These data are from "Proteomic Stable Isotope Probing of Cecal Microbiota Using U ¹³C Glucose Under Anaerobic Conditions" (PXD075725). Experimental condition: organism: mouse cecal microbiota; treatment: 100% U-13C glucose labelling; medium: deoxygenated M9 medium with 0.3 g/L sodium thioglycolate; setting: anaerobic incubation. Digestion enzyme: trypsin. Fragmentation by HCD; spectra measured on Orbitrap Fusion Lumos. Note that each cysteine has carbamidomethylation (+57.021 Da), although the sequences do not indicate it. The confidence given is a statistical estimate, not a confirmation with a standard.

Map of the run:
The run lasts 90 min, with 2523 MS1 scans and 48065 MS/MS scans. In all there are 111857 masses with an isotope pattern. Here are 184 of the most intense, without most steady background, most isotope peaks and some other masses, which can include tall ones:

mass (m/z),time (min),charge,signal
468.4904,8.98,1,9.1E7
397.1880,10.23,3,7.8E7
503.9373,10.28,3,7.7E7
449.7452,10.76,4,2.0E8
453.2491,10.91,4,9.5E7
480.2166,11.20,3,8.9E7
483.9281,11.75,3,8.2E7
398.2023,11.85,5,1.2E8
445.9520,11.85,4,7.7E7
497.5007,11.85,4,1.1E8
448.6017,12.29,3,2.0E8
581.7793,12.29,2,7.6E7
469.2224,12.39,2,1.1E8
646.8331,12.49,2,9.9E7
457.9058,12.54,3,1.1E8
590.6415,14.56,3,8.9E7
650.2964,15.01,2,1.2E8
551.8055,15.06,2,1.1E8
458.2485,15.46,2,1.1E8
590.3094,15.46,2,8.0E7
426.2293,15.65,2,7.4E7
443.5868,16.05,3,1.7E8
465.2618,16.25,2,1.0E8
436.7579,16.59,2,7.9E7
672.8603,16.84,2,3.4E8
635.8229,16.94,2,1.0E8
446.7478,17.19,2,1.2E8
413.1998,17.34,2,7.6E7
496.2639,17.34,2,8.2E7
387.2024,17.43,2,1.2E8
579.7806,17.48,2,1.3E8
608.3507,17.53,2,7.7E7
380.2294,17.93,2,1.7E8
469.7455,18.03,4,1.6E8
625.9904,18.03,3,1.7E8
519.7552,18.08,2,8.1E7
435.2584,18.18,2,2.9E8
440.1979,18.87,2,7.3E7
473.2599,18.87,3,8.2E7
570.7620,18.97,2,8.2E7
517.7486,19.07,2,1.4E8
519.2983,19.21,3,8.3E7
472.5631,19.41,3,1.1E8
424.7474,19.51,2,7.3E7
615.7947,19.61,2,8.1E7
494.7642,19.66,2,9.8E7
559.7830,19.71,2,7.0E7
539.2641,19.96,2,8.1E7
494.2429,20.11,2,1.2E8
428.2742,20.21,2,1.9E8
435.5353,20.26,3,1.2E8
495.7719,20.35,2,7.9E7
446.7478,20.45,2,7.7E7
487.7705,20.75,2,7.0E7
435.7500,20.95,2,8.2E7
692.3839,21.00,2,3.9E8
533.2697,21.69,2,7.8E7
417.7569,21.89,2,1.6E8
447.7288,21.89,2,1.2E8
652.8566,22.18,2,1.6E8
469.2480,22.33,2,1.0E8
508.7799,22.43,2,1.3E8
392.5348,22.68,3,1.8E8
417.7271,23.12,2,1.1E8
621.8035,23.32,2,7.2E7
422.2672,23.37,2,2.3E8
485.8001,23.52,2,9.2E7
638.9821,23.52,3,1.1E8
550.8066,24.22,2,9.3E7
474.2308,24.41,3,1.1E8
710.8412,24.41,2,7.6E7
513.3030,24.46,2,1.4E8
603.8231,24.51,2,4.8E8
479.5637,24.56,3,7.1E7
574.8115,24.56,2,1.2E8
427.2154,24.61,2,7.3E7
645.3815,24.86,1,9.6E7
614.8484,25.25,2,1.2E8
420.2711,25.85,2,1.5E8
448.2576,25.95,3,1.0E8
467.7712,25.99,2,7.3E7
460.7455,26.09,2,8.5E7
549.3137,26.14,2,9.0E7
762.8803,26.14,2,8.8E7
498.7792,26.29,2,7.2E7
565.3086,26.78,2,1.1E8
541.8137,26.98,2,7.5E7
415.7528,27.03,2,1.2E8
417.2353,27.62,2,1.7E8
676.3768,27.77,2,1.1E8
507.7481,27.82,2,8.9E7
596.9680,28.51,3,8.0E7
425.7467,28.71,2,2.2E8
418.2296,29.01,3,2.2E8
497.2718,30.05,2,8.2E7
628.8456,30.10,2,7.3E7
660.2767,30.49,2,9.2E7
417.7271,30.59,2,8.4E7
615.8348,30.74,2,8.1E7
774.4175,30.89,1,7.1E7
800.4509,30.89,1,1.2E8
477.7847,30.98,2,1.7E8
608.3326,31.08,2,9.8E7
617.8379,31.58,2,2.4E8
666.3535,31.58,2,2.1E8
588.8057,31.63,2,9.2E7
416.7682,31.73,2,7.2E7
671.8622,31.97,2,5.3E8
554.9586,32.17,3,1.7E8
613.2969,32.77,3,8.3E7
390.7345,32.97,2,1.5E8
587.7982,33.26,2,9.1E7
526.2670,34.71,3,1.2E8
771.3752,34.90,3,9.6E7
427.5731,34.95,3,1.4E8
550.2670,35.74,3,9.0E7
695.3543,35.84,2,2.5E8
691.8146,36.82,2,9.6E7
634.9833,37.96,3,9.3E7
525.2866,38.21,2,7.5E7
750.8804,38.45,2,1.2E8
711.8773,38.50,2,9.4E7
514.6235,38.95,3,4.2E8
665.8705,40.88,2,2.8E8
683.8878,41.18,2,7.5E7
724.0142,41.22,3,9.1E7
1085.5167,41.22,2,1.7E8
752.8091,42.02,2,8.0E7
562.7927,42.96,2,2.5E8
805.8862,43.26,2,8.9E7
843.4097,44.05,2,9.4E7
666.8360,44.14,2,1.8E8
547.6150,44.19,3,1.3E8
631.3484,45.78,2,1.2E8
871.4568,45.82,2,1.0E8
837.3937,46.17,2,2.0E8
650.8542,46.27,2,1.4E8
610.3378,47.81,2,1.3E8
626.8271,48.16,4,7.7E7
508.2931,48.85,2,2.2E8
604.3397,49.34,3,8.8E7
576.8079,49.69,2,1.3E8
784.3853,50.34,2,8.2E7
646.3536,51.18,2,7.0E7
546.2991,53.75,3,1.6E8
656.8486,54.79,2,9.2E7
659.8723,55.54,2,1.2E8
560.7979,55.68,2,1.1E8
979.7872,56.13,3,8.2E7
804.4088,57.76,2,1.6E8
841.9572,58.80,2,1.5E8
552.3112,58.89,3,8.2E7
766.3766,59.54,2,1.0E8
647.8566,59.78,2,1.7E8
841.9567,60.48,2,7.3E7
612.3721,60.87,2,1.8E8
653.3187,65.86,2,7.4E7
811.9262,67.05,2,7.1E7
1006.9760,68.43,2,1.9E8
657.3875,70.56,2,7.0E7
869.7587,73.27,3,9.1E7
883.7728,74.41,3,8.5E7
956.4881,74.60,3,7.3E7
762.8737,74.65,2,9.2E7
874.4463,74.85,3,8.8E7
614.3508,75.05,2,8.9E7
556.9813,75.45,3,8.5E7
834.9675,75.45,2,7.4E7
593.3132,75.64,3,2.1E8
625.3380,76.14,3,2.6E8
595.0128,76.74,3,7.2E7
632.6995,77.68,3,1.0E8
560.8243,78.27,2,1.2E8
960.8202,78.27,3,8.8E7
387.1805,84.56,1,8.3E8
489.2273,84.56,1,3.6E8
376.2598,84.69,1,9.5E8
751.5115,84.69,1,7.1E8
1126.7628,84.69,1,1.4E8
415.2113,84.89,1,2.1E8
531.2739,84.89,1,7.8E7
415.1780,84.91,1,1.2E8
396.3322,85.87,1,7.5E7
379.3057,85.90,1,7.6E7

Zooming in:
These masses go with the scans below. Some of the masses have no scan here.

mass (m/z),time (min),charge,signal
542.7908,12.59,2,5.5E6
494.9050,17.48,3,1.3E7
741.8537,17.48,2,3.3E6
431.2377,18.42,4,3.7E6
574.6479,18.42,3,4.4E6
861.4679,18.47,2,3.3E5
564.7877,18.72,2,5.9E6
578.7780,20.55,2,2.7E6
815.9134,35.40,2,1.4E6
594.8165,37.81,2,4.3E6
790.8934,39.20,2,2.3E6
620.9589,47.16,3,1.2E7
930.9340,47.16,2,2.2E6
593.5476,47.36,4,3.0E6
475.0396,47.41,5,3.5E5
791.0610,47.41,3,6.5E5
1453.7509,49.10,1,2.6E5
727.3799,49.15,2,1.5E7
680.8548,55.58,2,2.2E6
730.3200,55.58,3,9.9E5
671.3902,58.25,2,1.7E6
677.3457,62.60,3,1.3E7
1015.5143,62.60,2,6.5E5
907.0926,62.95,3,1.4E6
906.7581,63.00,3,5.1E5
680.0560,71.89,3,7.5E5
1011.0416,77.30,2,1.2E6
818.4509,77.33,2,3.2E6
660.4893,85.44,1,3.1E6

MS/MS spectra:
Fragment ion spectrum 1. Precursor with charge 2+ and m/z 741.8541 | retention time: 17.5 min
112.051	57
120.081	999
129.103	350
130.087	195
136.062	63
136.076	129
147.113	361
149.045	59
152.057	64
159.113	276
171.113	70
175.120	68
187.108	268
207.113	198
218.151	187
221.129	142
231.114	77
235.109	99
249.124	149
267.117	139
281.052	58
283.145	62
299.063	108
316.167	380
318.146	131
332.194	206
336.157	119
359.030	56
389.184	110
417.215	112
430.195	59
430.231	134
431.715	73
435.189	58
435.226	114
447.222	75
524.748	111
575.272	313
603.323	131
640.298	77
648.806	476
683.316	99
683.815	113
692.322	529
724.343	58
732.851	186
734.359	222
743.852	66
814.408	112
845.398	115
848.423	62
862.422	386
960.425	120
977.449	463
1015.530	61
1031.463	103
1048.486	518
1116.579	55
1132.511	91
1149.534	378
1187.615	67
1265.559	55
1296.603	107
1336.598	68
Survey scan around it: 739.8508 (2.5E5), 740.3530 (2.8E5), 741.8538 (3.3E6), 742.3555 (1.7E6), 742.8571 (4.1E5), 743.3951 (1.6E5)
Possible sequences:
1) VSFTADQMRDNAK (0.99)
Peaks accounted for:
120.081	imm(F)
129.103	y1-H2O
130.087	y1-NH3
147.113	y1
159.113	a2
187.108	b2
207.113	int(SF-CO)
218.151	y2
221.129	int(FT-CO)
231.114	int(FT-H2O)
235.109	int(SF)
249.124	int(FT)
316.167	b3-H2O
318.146	int(SFT-H2O)
332.194	y3
336.157	int(SFT)
417.215	b4-H2O
430.195	y4-NH3
431.715	y7++
435.189	int(FTAD)
435.226	b4
447.222	y4
524.748	y9++
575.272	y10++
603.323	y5
640.298	y11-NH3++
648.806	y11++
683.316	y12-H2O++
683.815	y12-NH3++
692.322	y12++
732.851	parent-H2O++
734.359	y6
845.398	y7-NH3
862.422	y7
960.425	y8-NH3
977.449	y8
1031.463	y9-NH3
1048.486	y9
1132.511	y10-NH3
1149.534	y10
1265.559	b11
1296.603	y11
1336.598	b12

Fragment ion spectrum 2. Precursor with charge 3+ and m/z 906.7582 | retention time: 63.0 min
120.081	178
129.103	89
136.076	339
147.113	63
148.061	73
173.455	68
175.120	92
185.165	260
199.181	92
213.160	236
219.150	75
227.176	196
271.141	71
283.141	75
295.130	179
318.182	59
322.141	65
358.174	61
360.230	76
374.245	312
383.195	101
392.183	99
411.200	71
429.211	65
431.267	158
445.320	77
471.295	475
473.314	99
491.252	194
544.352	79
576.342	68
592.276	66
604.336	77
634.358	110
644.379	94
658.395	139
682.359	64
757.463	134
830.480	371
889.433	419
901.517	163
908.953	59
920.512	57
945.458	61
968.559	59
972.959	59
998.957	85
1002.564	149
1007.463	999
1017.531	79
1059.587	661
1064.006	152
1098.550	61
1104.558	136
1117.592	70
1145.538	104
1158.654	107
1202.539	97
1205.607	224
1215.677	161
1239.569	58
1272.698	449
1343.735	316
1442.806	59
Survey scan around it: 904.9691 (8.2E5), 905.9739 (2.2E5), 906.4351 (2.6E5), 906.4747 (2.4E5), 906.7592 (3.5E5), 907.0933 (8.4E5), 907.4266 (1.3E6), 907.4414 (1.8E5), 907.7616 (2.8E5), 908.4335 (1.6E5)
Possible sequences:
1) AAQSAYLPGIDFSGTYMYNQHEVR (0.90)
Peaks accounted for:
120.081	imm(F)
136.076	imm(Y)
175.120	y1
271.141	b3
322.141	int(SAY)
358.174	b4
383.195	int(PGID)
411.200	b5-H2O
429.211	b5
592.276	b6
945.458	y7
998.957	y17-NH3++
1007.463	y17++
1064.006	y18++
1145.538	y19++
1239.569	y9

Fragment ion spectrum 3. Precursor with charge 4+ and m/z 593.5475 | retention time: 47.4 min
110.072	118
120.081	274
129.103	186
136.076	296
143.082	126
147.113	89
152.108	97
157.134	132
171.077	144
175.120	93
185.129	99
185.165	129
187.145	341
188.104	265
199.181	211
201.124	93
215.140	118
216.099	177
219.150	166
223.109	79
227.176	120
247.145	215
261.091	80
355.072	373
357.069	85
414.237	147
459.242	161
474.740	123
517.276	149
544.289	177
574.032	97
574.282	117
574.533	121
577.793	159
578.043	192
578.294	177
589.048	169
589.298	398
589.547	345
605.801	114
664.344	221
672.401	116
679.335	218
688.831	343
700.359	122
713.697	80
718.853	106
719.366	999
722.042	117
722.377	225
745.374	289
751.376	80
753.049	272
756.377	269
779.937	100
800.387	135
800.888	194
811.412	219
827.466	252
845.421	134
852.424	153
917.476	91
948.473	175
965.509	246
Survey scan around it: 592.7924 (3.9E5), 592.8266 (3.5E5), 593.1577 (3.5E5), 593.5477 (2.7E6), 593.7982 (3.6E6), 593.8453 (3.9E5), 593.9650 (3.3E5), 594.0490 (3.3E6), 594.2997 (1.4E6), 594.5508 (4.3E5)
Possible sequences:
1) NTGDRPIQIGSHFHFFEVNR (0.99)
Peaks accounted for:
110.072	imm(H)
120.081	imm(F)
175.120	y1
188.104	a2
216.099	b2
474.740	y7++
517.276	y4
589.048	parent-H2O++++
589.298	parent-NH3++++
589.547	parent-NH3++++ isotope
664.344	y5
688.831	y11++
700.359	y17+++
719.366	y18+++
745.374	y12++
753.049	y19+++
800.888	y13-NH3++
811.412	y6
845.421	b15-H2O++
948.473	y7

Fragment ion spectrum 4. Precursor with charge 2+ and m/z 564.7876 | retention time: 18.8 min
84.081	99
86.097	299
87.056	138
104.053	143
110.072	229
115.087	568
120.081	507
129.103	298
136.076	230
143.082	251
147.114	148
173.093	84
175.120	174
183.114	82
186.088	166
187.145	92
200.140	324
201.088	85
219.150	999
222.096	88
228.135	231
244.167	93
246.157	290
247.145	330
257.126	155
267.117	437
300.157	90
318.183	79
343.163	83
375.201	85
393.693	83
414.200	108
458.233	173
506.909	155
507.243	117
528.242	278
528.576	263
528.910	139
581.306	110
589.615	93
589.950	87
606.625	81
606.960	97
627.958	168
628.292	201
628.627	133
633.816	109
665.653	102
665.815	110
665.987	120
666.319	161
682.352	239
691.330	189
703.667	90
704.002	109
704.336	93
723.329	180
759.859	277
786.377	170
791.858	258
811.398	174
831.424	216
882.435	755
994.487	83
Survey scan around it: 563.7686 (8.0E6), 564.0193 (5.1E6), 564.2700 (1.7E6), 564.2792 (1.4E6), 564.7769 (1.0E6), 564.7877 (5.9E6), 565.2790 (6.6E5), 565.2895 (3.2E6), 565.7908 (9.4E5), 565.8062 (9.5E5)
Possible sequences:
1) FVAETTAYAR (0.99)
Peaks accounted for:
120.081	imm(F)
136.076	imm(Y)
175.120	y1
219.150	a2
246.157	y2
247.145	b2
300.157	int(VAE)
318.183	b3
581.306	y5
682.352	y6
811.398	y7
882.435	y8

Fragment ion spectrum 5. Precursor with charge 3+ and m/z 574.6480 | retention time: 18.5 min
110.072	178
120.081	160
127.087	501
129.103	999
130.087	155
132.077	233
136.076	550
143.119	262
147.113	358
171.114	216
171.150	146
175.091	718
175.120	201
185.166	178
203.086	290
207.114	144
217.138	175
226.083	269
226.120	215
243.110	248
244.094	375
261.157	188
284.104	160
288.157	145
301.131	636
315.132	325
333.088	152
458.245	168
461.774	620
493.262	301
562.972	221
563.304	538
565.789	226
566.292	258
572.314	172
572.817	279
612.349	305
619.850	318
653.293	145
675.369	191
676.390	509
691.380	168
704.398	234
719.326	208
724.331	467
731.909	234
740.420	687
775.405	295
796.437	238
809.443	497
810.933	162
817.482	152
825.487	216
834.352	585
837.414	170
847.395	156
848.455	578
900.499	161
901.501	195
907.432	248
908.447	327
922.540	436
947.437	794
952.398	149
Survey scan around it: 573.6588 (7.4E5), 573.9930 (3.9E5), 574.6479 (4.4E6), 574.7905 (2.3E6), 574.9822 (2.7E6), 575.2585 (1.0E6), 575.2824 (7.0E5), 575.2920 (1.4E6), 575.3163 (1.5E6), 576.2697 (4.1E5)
Possible sequences:
1) NQQLLLREESHLNK (0.90)
Peaks accounted for:
110.072	imm(H)
129.103	y1-H2O
130.087	y1-NH3
147.113	y1
226.083	b2-NH3
243.110	b2
261.157	y2
563.304	y9++
619.850	y10++
676.390	y11++
731.909	y12-NH3++
740.420	y12++

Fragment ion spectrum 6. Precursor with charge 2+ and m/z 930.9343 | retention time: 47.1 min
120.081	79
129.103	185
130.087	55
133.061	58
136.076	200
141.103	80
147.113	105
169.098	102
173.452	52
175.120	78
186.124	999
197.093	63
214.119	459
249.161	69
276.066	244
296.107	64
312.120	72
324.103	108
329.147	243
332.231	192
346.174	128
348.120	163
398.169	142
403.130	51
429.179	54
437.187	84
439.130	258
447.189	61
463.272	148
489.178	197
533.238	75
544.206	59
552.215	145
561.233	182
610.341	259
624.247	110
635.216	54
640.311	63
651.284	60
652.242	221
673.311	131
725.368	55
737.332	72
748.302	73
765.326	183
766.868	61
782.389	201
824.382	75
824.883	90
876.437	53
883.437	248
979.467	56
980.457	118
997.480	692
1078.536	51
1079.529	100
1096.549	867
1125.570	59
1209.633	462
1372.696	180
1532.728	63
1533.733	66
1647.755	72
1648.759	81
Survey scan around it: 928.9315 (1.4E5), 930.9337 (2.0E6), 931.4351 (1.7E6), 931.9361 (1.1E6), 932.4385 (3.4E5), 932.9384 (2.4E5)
Possible sequences:
1) NVDCYIVNTGDFMGKK (0.99)
Peaks accounted for:
120.081	imm(F)
129.103	y1-H2O
130.087	y1-NH3
136.076	imm(Y)
147.113	y1
186.124	a2
197.093	b2-NH3
214.119	b2
276.066	int(DC)
296.107	int(CY-CO)
312.120	b3-NH3
324.103	int(CY)
329.147	b3
332.231	y3
437.187	int(CYI)
439.130	int(DCY)
463.272	y4
489.178	b4
552.215	int(DCYI)
610.341	y5
624.247	a5
635.216	b5-NH3
652.242	b5
725.368	y6
737.332	a6
748.302	b6-NH3
765.326	b6
766.868	y13++
782.389	y7
824.382	y14++
824.883	y14++ isotope
883.437	y8
979.467	y9-H2O
980.457	y9-NH3
997.480	y9
1078.536	y10-H2O
1079.529	y10-NH3
1096.549	y10
1209.633	y11
1372.696	y12
1532.728	y13
1533.733	y13 isotope
1647.755	y14
1648.759	y14 isotope

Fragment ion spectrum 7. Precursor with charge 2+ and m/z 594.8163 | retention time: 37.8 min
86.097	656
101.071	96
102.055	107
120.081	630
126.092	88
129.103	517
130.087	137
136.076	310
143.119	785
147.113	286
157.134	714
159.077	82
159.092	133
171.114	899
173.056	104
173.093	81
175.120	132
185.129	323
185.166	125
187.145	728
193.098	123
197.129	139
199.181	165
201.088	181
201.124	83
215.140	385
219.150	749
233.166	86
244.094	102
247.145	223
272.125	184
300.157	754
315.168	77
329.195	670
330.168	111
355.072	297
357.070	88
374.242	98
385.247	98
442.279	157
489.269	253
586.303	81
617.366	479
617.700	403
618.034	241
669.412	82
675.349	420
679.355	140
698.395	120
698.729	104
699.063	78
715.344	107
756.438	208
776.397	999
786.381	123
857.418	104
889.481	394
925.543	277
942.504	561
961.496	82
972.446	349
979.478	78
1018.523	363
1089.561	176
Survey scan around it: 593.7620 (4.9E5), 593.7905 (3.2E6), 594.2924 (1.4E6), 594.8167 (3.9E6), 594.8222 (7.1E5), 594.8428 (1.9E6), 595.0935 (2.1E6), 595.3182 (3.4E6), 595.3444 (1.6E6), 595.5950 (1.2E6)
Possible sequences:
1) VAEITWDQVK (0.99)
Peaks accounted for:
86.097	imm(L/I)
101.071	imm(Q)
102.055	imm(E)
129.103	y1-H2O
130.087	y1-NH3
143.119	a2
147.113	y1
159.092	imm(W)
171.114	b2
300.157	b3
374.242	y3
489.269	y4
586.303	parent-NH3++
675.349	y5
776.397	y6
889.481	y7
1018.523	y8
1089.561	y9

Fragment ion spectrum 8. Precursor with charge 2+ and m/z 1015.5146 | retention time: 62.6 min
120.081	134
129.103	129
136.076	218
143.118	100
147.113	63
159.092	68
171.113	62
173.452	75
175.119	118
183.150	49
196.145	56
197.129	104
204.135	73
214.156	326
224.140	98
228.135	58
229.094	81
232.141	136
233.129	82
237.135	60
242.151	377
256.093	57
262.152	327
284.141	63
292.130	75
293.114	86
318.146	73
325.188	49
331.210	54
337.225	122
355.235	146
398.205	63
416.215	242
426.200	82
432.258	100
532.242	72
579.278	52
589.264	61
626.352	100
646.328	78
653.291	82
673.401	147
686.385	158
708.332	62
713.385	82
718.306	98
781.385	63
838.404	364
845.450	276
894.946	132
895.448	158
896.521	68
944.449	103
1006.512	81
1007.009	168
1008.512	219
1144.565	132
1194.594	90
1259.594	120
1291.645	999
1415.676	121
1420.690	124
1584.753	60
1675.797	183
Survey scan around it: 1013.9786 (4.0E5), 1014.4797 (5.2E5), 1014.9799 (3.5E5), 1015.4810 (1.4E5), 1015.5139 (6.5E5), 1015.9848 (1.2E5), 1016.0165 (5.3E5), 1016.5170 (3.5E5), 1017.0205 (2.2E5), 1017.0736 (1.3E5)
Possible sequences:
1) QILPYGVDTVYKFEDSR (0.99)
Peaks accounted for:
120.081	imm(F)
136.076	imm(Y)
175.119	y1
214.156	a2
224.140	b2-H2O
242.151	b2
262.152	y2
318.146	int(PYG)
337.225	b3-H2O
355.235	b3
532.242	int(PYGVD)
653.291	y5
781.385	y6
838.404	y14++
894.946	y15++
895.448	y15++ isotope
944.449	y7
1006.512	parent-H2O++
1007.009	parent-NH3++
1144.565	y9
1259.594	y10
1415.676	y12
1675.797	y14
Probable co-eluting peptide: GLGSEYEPWYGDQLTVGR [z=2] - b2 171.113, b3 228.135, y2 232.141, y3 331.210, y4 432.258, y6 673.401, y8 845.450, y9 1008.512, y10 1194.594, y11 1291.645, y12 1420.690

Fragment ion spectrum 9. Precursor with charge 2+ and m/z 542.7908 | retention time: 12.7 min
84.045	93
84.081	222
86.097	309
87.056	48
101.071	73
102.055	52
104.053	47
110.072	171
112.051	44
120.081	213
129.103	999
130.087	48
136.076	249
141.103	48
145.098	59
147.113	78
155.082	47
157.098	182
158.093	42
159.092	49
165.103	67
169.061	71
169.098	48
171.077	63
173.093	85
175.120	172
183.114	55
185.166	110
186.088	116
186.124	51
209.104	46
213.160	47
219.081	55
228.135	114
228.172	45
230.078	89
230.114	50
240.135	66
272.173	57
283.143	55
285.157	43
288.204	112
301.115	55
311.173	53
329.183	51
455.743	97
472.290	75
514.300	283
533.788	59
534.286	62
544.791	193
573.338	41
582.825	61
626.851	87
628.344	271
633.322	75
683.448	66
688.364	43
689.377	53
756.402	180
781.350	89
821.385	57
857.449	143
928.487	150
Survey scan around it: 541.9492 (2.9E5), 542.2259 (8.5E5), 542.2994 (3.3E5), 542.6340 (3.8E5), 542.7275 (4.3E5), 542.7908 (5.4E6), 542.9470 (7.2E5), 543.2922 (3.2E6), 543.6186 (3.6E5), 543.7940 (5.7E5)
Possible sequences:
1) GVATQNPELR (0.99)
Peaks accounted for:
84.045	imm(E-H2O)
86.097	imm(L/I)
87.056	imm(N)
101.071	imm(Q)
102.055	imm(E)
129.103	a2
145.098	int(AT-CO)
155.082	int(AT-H2O)
157.098	b2
158.093	y1-NH3
173.093	int(AT)
175.120	y1
228.135	b3
230.114	int(TQ)
288.204	y2
311.173	b4-H2O
329.183	b4
455.743	y8-H2O++
514.300	y4
533.788	parent-H2O++
534.286	parent-H2O++ isotope
628.344	y5
756.402	y6
857.449	y7
928.487	y8

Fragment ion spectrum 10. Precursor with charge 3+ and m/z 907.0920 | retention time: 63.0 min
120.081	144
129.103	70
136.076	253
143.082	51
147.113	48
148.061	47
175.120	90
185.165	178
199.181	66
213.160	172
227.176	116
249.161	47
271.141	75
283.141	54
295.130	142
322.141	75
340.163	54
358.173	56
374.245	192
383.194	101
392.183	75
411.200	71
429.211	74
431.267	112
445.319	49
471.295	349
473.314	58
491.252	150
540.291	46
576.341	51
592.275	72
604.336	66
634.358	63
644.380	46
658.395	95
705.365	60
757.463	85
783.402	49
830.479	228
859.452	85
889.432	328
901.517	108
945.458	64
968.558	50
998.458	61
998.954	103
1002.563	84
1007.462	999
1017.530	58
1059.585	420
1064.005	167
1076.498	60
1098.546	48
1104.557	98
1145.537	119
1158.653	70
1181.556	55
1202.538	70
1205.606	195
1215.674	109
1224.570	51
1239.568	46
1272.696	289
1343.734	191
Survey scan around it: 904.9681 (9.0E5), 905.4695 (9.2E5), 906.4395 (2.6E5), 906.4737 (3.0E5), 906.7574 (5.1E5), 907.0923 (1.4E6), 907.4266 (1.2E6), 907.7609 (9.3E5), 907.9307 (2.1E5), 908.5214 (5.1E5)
Possible sequences:
1) AAQSAYLPGIDFSGTYMYNQHEVR as its M+1 isotope (0.90)
Peaks accounted for:
120.081	imm(F)
136.076	imm(Y)
143.082	b2
175.120	y1
271.141	b3
322.141	int(SAY)
340.163	b4-H2O
358.173	b4
383.194	int(PGID)
411.200	b5-H2O
429.211	b5
540.291	y4
592.275	b6
705.365	b7
945.458	y7
998.458	y17-H2O++
998.954	y17-NH3++
1007.462	y17++
1064.005	y18++
1076.498	y8
1145.537	y19++
1224.570	y21++
1239.568	y9

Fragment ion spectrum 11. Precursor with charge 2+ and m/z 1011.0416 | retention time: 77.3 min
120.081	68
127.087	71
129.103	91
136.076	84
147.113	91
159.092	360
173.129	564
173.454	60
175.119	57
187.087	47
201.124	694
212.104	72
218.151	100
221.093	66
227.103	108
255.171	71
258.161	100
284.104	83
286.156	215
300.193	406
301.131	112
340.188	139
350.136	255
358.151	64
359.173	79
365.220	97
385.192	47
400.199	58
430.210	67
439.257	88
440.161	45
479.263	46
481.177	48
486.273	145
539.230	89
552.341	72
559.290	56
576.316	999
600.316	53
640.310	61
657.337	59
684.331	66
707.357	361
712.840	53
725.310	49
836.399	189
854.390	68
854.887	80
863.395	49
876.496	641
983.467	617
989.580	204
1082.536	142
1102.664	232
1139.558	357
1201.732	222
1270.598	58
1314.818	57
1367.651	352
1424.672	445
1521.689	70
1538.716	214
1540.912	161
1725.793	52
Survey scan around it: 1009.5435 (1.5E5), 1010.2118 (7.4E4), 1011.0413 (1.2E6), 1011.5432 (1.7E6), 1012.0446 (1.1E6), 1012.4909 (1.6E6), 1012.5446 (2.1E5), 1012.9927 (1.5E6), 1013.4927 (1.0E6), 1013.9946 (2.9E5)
Possible sequences:
1) YGEMPEIVLLPVGSYVVR (0.99)
Peaks accounted for:
136.076	imm(Y)
175.119	y1
221.093	b2
350.136	b3
481.177	b4
876.496	y8
989.580	y9
1102.664	y10
1201.732	y11
1314.818	y12
1540.912	y14

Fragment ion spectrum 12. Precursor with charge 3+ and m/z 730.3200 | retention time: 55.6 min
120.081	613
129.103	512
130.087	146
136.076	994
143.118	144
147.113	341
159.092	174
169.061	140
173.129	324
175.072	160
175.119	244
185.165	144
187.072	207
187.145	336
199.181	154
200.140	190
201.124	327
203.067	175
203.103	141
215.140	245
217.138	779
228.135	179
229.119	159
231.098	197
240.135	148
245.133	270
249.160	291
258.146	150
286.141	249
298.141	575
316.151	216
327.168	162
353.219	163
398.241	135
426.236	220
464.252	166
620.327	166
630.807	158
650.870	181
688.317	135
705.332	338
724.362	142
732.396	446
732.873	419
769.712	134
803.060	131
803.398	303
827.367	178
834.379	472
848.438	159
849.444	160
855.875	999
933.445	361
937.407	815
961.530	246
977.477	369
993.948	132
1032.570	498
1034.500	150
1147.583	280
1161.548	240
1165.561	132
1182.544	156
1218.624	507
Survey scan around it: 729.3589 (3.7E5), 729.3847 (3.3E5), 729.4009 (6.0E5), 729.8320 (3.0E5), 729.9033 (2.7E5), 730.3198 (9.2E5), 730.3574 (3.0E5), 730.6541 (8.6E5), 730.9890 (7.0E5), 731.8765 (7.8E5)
Possible sequences:
1) DSLYGYDDDGERFAYFQK (0.90)
Peaks accounted for:
120.081	imm(F)
129.103	y1-H2O
130.087	y1-NH3
136.076	imm(Y)
147.113	y1
175.072	a2
203.067	b2
258.146	y2-NH3
298.141	b3-H2O
316.151	b3
630.807	y10++
688.317	y11++
827.367	y13++
855.875	y14++
937.407	y15++
993.948	y16++

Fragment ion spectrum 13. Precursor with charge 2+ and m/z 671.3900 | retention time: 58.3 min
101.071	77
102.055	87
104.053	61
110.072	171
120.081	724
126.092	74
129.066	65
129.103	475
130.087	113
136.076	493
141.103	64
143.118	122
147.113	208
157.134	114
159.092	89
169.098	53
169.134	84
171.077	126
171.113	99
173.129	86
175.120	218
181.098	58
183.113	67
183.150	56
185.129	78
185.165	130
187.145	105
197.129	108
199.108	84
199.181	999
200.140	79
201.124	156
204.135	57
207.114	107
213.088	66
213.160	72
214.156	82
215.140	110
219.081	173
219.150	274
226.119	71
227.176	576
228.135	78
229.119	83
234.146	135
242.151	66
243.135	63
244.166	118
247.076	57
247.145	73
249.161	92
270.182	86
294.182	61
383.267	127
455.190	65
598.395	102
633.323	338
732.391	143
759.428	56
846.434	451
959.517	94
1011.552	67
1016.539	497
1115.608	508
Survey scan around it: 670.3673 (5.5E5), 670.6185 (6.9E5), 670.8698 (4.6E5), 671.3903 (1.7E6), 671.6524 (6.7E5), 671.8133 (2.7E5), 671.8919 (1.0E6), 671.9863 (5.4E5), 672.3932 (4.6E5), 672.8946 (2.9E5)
Possible sequences:
1) IIVGINVSELER (0.99)
Peaks accounted for:
102.055	imm(E)
175.120	y1
199.181	a2
227.176	b2
270.182	int(IVG)
383.267	b4
633.323	y5
732.391	y6
846.434	y7
959.517	y8
1016.539	y9
1115.608	y10

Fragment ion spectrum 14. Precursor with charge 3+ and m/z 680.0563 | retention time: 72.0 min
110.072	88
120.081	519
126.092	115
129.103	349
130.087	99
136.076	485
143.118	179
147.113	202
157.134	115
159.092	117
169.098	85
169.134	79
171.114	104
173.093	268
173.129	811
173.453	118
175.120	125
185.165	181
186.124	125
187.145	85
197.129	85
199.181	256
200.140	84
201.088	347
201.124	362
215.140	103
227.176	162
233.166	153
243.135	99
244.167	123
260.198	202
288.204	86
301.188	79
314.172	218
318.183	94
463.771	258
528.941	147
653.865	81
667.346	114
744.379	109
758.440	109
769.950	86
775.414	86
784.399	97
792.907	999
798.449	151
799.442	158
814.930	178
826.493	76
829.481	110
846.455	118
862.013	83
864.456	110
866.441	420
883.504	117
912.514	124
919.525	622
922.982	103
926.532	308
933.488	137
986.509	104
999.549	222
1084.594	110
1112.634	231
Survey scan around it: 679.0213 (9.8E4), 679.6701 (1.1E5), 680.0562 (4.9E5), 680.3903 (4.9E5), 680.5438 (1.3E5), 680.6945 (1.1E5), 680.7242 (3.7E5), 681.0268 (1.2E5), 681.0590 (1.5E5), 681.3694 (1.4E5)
Possible sequences:
1) TVDALTRLELPAGVNIDIK (0.99)
Peaks accounted for:
129.103	y1-H2O
130.087	y1-NH3
147.113	y1
173.129	a2
201.124	b2
260.198	y2
463.771	y9++
758.440	y7
769.950	y14++
826.493	y15++
829.481	y8
862.013	y16++
919.525	y17++
926.532	y9
999.549	b9
1112.634	b10

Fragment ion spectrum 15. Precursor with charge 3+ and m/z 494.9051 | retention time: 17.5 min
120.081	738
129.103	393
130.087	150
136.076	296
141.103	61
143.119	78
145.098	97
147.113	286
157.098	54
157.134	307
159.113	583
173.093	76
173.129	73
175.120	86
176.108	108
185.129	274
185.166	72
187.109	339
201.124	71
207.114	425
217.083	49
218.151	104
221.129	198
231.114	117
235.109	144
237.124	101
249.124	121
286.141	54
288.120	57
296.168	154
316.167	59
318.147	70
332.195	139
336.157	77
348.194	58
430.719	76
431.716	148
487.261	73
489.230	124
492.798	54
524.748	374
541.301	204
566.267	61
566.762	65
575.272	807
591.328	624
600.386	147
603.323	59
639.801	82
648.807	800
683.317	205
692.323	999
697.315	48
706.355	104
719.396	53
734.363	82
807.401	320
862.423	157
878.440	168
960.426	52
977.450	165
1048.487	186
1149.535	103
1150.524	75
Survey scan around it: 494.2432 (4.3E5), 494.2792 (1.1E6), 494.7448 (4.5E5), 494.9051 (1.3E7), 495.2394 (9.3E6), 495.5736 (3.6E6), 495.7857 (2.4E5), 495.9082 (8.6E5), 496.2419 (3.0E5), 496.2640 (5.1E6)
Same neutral mass as scan 1, in a different charge state and at about the same time. Recurring here: scan 1's y7++, y8, y9, y9++, y10, y10++, y11++ and y12++.
Possible sequences:
1) VSFTADQMRDNAK (0.99)
Peaks accounted for:
120.081	imm(F)
129.103	y1-H2O
130.087	y1-NH3
145.098	int(TA-CO)
147.113	y1
159.113	a2
173.093	int(TA)
187.109	b2
201.124	y2-NH3
207.114	int(SF-CO)
218.151	y2
221.129	int(FT-CO)
231.114	int(FT-H2O)
235.109	int(SF)
249.124	int(FT)
288.120	int(TAD)
316.167	b3-H2O
318.147	int(SFT-H2O)
332.195	y3
336.157	int(SFT)
431.716	y7++
489.230	y8++
524.748	y9++
566.267	y10-H2O++
566.762	y10-NH3++
575.272	y10++
603.323	y5
639.801	y11-H2O++
648.807	y11++
683.317	y12-H2O++
692.323	y12++
734.363	y6
862.423	y7
960.426	y8-NH3
977.450	y8
1048.487	y9
1149.535	y10

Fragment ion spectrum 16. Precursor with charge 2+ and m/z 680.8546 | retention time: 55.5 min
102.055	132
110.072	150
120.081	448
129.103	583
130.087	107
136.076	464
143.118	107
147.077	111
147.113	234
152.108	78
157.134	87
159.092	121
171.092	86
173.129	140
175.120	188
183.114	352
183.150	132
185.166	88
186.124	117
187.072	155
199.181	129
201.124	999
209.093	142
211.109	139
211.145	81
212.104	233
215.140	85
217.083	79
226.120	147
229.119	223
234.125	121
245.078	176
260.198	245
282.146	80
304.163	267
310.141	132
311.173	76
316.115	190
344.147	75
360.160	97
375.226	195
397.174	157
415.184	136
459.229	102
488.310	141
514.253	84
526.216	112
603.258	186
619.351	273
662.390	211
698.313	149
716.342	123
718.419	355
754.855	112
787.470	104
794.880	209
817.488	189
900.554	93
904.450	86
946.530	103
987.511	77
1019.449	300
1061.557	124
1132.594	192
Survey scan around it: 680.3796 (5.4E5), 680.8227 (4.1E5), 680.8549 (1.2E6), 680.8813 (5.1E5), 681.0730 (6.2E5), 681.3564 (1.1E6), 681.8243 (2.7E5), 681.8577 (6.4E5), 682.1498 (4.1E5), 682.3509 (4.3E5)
Possible sequences:
1) EVADEVVMIDIK (0.99)
Peaks accounted for:
102.055	a1
129.103	y1-H2O
130.087	y1-NH3
147.113	y1
201.124	a2
211.109	b2-H2O
229.119	b2
260.198	y2
282.146	b3-H2O
316.115	int(ADE)
344.147	int(DEV)
360.160	int(MID)
375.226	y3
397.174	b4-H2O
415.184	b4
459.229	int(EVVM)
488.310	y4
526.216	b5-H2O
619.351	y5
718.419	y6
817.488	y7
946.530	y8
1061.557	y9
1132.594	y10

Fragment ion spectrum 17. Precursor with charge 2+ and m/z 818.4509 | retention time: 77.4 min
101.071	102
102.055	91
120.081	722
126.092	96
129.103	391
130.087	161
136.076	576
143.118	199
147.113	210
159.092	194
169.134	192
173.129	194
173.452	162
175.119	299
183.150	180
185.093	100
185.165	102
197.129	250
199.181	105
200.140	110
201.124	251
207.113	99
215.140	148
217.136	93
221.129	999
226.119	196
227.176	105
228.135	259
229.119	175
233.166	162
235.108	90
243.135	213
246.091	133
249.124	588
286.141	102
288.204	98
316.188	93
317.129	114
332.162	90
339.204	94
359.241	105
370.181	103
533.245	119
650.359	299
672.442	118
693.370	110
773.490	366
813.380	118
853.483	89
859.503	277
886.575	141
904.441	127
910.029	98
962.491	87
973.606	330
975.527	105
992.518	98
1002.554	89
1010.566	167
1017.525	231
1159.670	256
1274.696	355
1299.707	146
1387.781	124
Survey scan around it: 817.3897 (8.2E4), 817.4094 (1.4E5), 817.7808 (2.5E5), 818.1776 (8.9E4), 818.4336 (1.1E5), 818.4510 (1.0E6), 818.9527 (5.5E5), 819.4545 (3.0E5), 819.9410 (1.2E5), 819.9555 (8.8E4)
Possible sequences:
1) TFIDGESITSLLALR (0.99)
Peaks accounted for:
102.055	imm(E)
120.081	imm(F)
175.119	y1
221.129	a2
249.124	b2
286.141	int(IDG)
288.204	y2
359.241	y3
672.442	y6
773.490	y7
886.575	y8
973.606	y9
1159.670	y11
1274.696	y12
1387.781	y13

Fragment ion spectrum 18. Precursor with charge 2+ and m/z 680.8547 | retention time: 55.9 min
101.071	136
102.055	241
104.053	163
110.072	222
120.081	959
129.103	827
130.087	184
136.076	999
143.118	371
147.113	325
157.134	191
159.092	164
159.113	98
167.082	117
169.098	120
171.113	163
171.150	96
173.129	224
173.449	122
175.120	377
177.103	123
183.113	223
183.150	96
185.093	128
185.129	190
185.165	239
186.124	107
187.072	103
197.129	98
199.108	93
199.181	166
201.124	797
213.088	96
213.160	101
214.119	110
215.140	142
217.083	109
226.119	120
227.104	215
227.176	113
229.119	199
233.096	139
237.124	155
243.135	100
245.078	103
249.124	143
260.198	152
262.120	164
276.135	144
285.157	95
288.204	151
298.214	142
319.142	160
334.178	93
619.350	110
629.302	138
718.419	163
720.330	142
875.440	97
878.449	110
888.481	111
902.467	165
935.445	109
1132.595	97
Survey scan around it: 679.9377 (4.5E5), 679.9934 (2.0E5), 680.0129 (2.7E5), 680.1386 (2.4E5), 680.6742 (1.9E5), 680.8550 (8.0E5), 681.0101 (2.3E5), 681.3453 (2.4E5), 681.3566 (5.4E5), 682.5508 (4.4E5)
The same precursor as scan 16 and at about the same time. Recurring here: that scan's b2, y1, y2, y5, y6 and y10.
Possible sequences:
1) EVADEVVMIDIK (0.90)
Peaks accounted for:
102.055	a1
104.053	imm(M)
129.103	y1-H2O
130.087	y1-NH3
147.113	y1
201.124	a2
229.119	b2
260.198	y2
619.350	y5
718.419	y6
1132.595	y10

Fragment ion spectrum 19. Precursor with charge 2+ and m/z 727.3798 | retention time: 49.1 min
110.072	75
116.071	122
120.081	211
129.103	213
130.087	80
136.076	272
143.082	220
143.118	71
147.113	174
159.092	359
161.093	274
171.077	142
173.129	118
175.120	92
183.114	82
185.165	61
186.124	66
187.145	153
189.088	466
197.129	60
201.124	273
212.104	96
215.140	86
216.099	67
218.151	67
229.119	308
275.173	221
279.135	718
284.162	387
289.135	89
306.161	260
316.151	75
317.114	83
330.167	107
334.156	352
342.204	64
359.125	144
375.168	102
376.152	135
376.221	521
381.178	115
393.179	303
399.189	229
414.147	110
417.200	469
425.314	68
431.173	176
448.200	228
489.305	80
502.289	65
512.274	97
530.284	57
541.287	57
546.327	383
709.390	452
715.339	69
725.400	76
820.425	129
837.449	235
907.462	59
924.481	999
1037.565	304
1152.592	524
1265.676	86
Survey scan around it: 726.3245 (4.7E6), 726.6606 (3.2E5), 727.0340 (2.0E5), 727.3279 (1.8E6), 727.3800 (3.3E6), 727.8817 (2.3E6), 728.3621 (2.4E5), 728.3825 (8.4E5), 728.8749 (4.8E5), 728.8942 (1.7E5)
Possible sequences:
1) STIDLSQYGITGAK (0.99)
Peaks accounted for:
129.103	y1-H2O
130.087	y1-NH3
136.076	imm(Y)
147.113	y1
161.093	a2
171.077	b2-H2O
187.145	int(TI-CO)
189.088	b2
197.129	int(TI-H2O)
201.124	y2-NH3
215.140	int(TI)
216.099	int(SQ)
218.151	y2
229.119	int(ID)
275.173	y3
284.162	b3-H2O
316.151	int(DLS)
330.167	int(TID)
342.204	int(IDL)
376.221	y4
399.189	b4-H2O
417.200	b4
489.305	y5
502.289	a5
512.274	b5-H2O
530.284	b5
546.327	y6
709.390	y7
820.425	y8-NH3
837.449	y8
907.462	y9-NH3
924.481	y9
1037.565	y10
1152.592	y11
1265.676	y12

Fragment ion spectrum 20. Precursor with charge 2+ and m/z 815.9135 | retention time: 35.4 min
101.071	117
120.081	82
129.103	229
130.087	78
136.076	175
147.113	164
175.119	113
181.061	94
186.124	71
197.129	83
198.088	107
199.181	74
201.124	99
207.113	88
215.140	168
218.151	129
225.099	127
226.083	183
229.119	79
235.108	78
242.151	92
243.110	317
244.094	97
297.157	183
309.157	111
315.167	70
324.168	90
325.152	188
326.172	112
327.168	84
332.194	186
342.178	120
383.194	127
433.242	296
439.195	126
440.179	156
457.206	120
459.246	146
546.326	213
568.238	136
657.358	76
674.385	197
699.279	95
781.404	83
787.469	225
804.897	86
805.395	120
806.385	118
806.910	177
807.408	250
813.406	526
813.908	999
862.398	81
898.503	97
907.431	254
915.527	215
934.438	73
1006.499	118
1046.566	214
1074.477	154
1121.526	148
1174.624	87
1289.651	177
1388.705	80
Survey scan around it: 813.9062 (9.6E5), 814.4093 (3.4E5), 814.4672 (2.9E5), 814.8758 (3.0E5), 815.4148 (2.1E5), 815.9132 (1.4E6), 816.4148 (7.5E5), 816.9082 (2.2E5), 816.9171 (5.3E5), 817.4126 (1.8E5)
Possible sequences:
1) QNVDQMQLQLTNAK (0.99)
Peaks accounted for:
101.071	a1
129.103	y1-H2O
130.087	y1-NH3
147.113	y1
197.129	int(LT-H2O)
201.124	y2-NH3
215.140	int(LT)
218.151	y2
225.099	b2-H2O
226.083	b2-NH3
242.151	int(QL)
243.110	b2
244.094	int(DQ)
315.167	y3-NH3
324.168	b3-H2O
325.152	b3-NH3
332.194	y3
342.178	b3
433.242	y4
439.195	b4-H2O
440.179	b4-NH3
457.206	b4
546.326	y5
568.238	b5-NH3
657.358	y6-NH3
674.385	y6
699.279	b6-NH3
787.469	y7
806.910	parent-H2O++
807.408	parent-NH3++
898.503	y8-NH3
915.527	y8
1046.566	y9
1174.624	y10
1289.651	y11

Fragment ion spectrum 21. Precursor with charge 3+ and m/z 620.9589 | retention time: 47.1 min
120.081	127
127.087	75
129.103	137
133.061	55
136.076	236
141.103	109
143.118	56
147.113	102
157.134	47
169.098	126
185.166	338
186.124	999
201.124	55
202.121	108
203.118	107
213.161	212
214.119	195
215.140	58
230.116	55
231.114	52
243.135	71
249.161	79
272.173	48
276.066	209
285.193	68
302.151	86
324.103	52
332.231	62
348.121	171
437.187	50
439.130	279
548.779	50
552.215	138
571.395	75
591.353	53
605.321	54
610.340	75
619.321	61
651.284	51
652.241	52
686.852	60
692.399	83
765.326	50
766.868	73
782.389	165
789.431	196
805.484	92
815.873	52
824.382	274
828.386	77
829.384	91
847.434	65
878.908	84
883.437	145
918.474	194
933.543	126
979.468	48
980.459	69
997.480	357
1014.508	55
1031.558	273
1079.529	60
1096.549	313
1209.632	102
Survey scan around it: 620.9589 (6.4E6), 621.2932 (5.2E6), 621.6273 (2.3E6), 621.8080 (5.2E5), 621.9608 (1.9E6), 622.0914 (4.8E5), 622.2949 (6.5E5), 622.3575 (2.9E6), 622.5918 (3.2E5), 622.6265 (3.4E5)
The same neutral mass as scan 6, in a different charge state and at about the same time. Shared peaks include scan 6's y5, y7, y8, y9, y10, y11, y13++ and y14++.
Possible sequences:
1) NVDCYIVNTGDFMGKK (0.99)
Peaks accounted for:
120.081	imm(F)
129.103	y1-H2O
136.076	imm(Y)
147.113	y1
185.166	int(IV-CO)
186.124	a2
213.161	int(IV)
214.119	b2
276.066	int(DC)
324.103	int(CY)
332.231	y3
437.187	int(CYI)
439.130	int(DCY)
548.779	y10++
552.215	int(DCYI)
605.321	y11++
610.340	y5
652.241	b5
686.852	y12++
765.326	b6
766.868	y13++
782.389	y7
815.873	y14-NH3++
824.382	y14++
883.437	y8
979.468	y9-H2O
980.459	y9-NH3
997.480	y9
1079.529	y10-NH3
1096.549	y10
1209.632	y11

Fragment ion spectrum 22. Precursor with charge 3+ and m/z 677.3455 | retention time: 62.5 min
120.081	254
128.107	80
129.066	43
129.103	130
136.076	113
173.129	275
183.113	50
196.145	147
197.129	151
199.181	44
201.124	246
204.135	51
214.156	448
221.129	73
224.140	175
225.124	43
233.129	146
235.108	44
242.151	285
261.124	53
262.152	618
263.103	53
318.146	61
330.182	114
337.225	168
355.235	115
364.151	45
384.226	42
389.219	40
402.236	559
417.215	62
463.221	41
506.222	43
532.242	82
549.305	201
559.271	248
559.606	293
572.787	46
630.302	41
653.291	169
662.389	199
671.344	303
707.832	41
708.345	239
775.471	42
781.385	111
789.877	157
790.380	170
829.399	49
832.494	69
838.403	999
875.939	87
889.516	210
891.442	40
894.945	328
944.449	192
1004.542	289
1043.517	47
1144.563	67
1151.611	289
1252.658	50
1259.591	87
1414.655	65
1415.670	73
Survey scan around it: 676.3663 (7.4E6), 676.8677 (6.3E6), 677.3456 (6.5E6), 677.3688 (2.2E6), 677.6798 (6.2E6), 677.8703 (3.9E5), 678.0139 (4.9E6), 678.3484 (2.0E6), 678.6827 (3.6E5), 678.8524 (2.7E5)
The same neutral mass as scan 8, at another charge and at about the same time. Shared peaks include that scan's y2, y5, y6, y7, y9, y10, y14++ and y15++.
Possible sequences:
1) QILPYGVDTVYKFEDSR (0.99)
Peaks accounted for:
120.081	imm(F)
136.076	imm(Y)
214.156	a2
224.140	b2-H2O
225.124	b2-NH3
233.129	int(PY-CO)
242.151	b2
261.124	int(PY)
262.152	y2
318.146	y5-H2O++
337.225	b3-H2O
355.235	b3
417.215	int(PYGV)
506.222	y4
532.242	int(PYGVD)
559.271	y14+++
559.606	y14+++ isotope
572.787	y9++
630.302	y10++
653.291	y5
671.344	parent-H2O+++
708.345	y12++
781.385	y6
789.877	y13++
790.380	y13++ isotope
829.399	y14-H2O++
838.403	y14++
875.939	b15-H2O++
894.945	y15++
944.449	y7
1043.517	y8
1144.563	y9
1259.591	y10
Probable co-eluting peptide: VTFDGGILFPTGK [z=2] - b2 201.124, y2 204.135, y4 402.236, b4 463.221, y5 549.305, y6 662.389, y7 775.471, y8 832.494, y9 889.516, y10 1004.542, y11 1151.611, y12 1252.658

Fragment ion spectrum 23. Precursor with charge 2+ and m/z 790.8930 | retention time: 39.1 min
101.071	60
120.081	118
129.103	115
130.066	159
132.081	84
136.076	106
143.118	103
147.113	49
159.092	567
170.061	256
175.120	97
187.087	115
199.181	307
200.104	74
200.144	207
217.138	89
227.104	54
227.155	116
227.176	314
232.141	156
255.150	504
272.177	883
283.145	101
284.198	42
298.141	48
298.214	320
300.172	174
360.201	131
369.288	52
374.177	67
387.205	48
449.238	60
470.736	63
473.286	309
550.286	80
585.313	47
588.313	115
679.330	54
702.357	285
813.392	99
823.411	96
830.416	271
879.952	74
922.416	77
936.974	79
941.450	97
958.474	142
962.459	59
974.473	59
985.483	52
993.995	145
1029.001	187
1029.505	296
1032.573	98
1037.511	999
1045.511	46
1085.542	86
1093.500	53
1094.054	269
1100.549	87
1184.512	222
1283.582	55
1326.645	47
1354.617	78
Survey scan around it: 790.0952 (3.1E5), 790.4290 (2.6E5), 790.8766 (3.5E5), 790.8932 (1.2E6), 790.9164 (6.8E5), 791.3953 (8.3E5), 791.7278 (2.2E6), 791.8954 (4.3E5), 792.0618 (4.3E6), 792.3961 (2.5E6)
Possible sequences:
1) ILAVFDNEETGSGTK (0.99)
Peaks accounted for:
120.081	imm(F)
129.103	y1-H2O
147.113	y1
199.181	a2
227.176	b2
298.214	b3
449.238	y5
550.286	y6
679.330	y7
922.416	y9
1184.512	y11
1283.582	y12
1354.617	y13
Probable co-eluting peptide: WLSNNIRYPEAAQQNDIQGR [z=3] - y1 175.120, y2 232.141, b2 300.172, y3 360.201, b3 387.205, y4 473.286, y5 588.313, y6 702.357, y7 830.416, y8 958.474, y10 1100.549, y12 1326.645

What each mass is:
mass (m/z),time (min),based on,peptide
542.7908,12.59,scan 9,GVATQNPELR
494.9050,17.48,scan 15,VSFTADQMRDNAK
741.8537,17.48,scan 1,VSFTADQMRDNAK
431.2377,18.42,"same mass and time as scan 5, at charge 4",NQQLLLREESHLNK
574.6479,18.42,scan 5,NQQLLLREESHLNK
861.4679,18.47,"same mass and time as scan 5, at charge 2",NQQLLLREESHLNK
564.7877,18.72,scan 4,FVAETTAYAR
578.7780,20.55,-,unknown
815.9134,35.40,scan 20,QNVDQMQLQLTNAK
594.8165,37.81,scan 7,VAEITWDQVK
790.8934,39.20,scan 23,ILAVFDNEETGSGTK
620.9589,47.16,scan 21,NVDCYIVNTGDFMGKK
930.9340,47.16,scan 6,NVDCYIVNTGDFMGKK
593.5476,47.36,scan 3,NTGDRPIQIGSHFHFFEVNR
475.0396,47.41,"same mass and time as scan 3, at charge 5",NTGDRPIQIGSHFHFFEVNR
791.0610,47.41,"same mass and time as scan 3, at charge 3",NTGDRPIQIGSHFHFFEVNR
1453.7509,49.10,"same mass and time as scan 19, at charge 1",STIDLSQYGITGAK
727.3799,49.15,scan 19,STIDLSQYGITGAK
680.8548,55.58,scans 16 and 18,EVADEVVMIDIK
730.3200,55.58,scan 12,DSLYGYDDDGERFAYFQK
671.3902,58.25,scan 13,IIVGINVSELER
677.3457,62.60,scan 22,QILPYGVDTVYKFEDSR
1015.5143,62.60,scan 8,QILPYGVDTVYKFEDSR
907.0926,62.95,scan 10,AAQSAYLPGIDFSGTYMYNQHEVR as its M+1 isotope
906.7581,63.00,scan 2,AAQSAYLPGIDFSGTYMYNQHEVR
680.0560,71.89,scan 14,TVDALTRLELPAGVNIDIK
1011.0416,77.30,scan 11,YGEMPEIVLLPVGSYVVR
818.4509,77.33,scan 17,TFIDGESITSLLALR
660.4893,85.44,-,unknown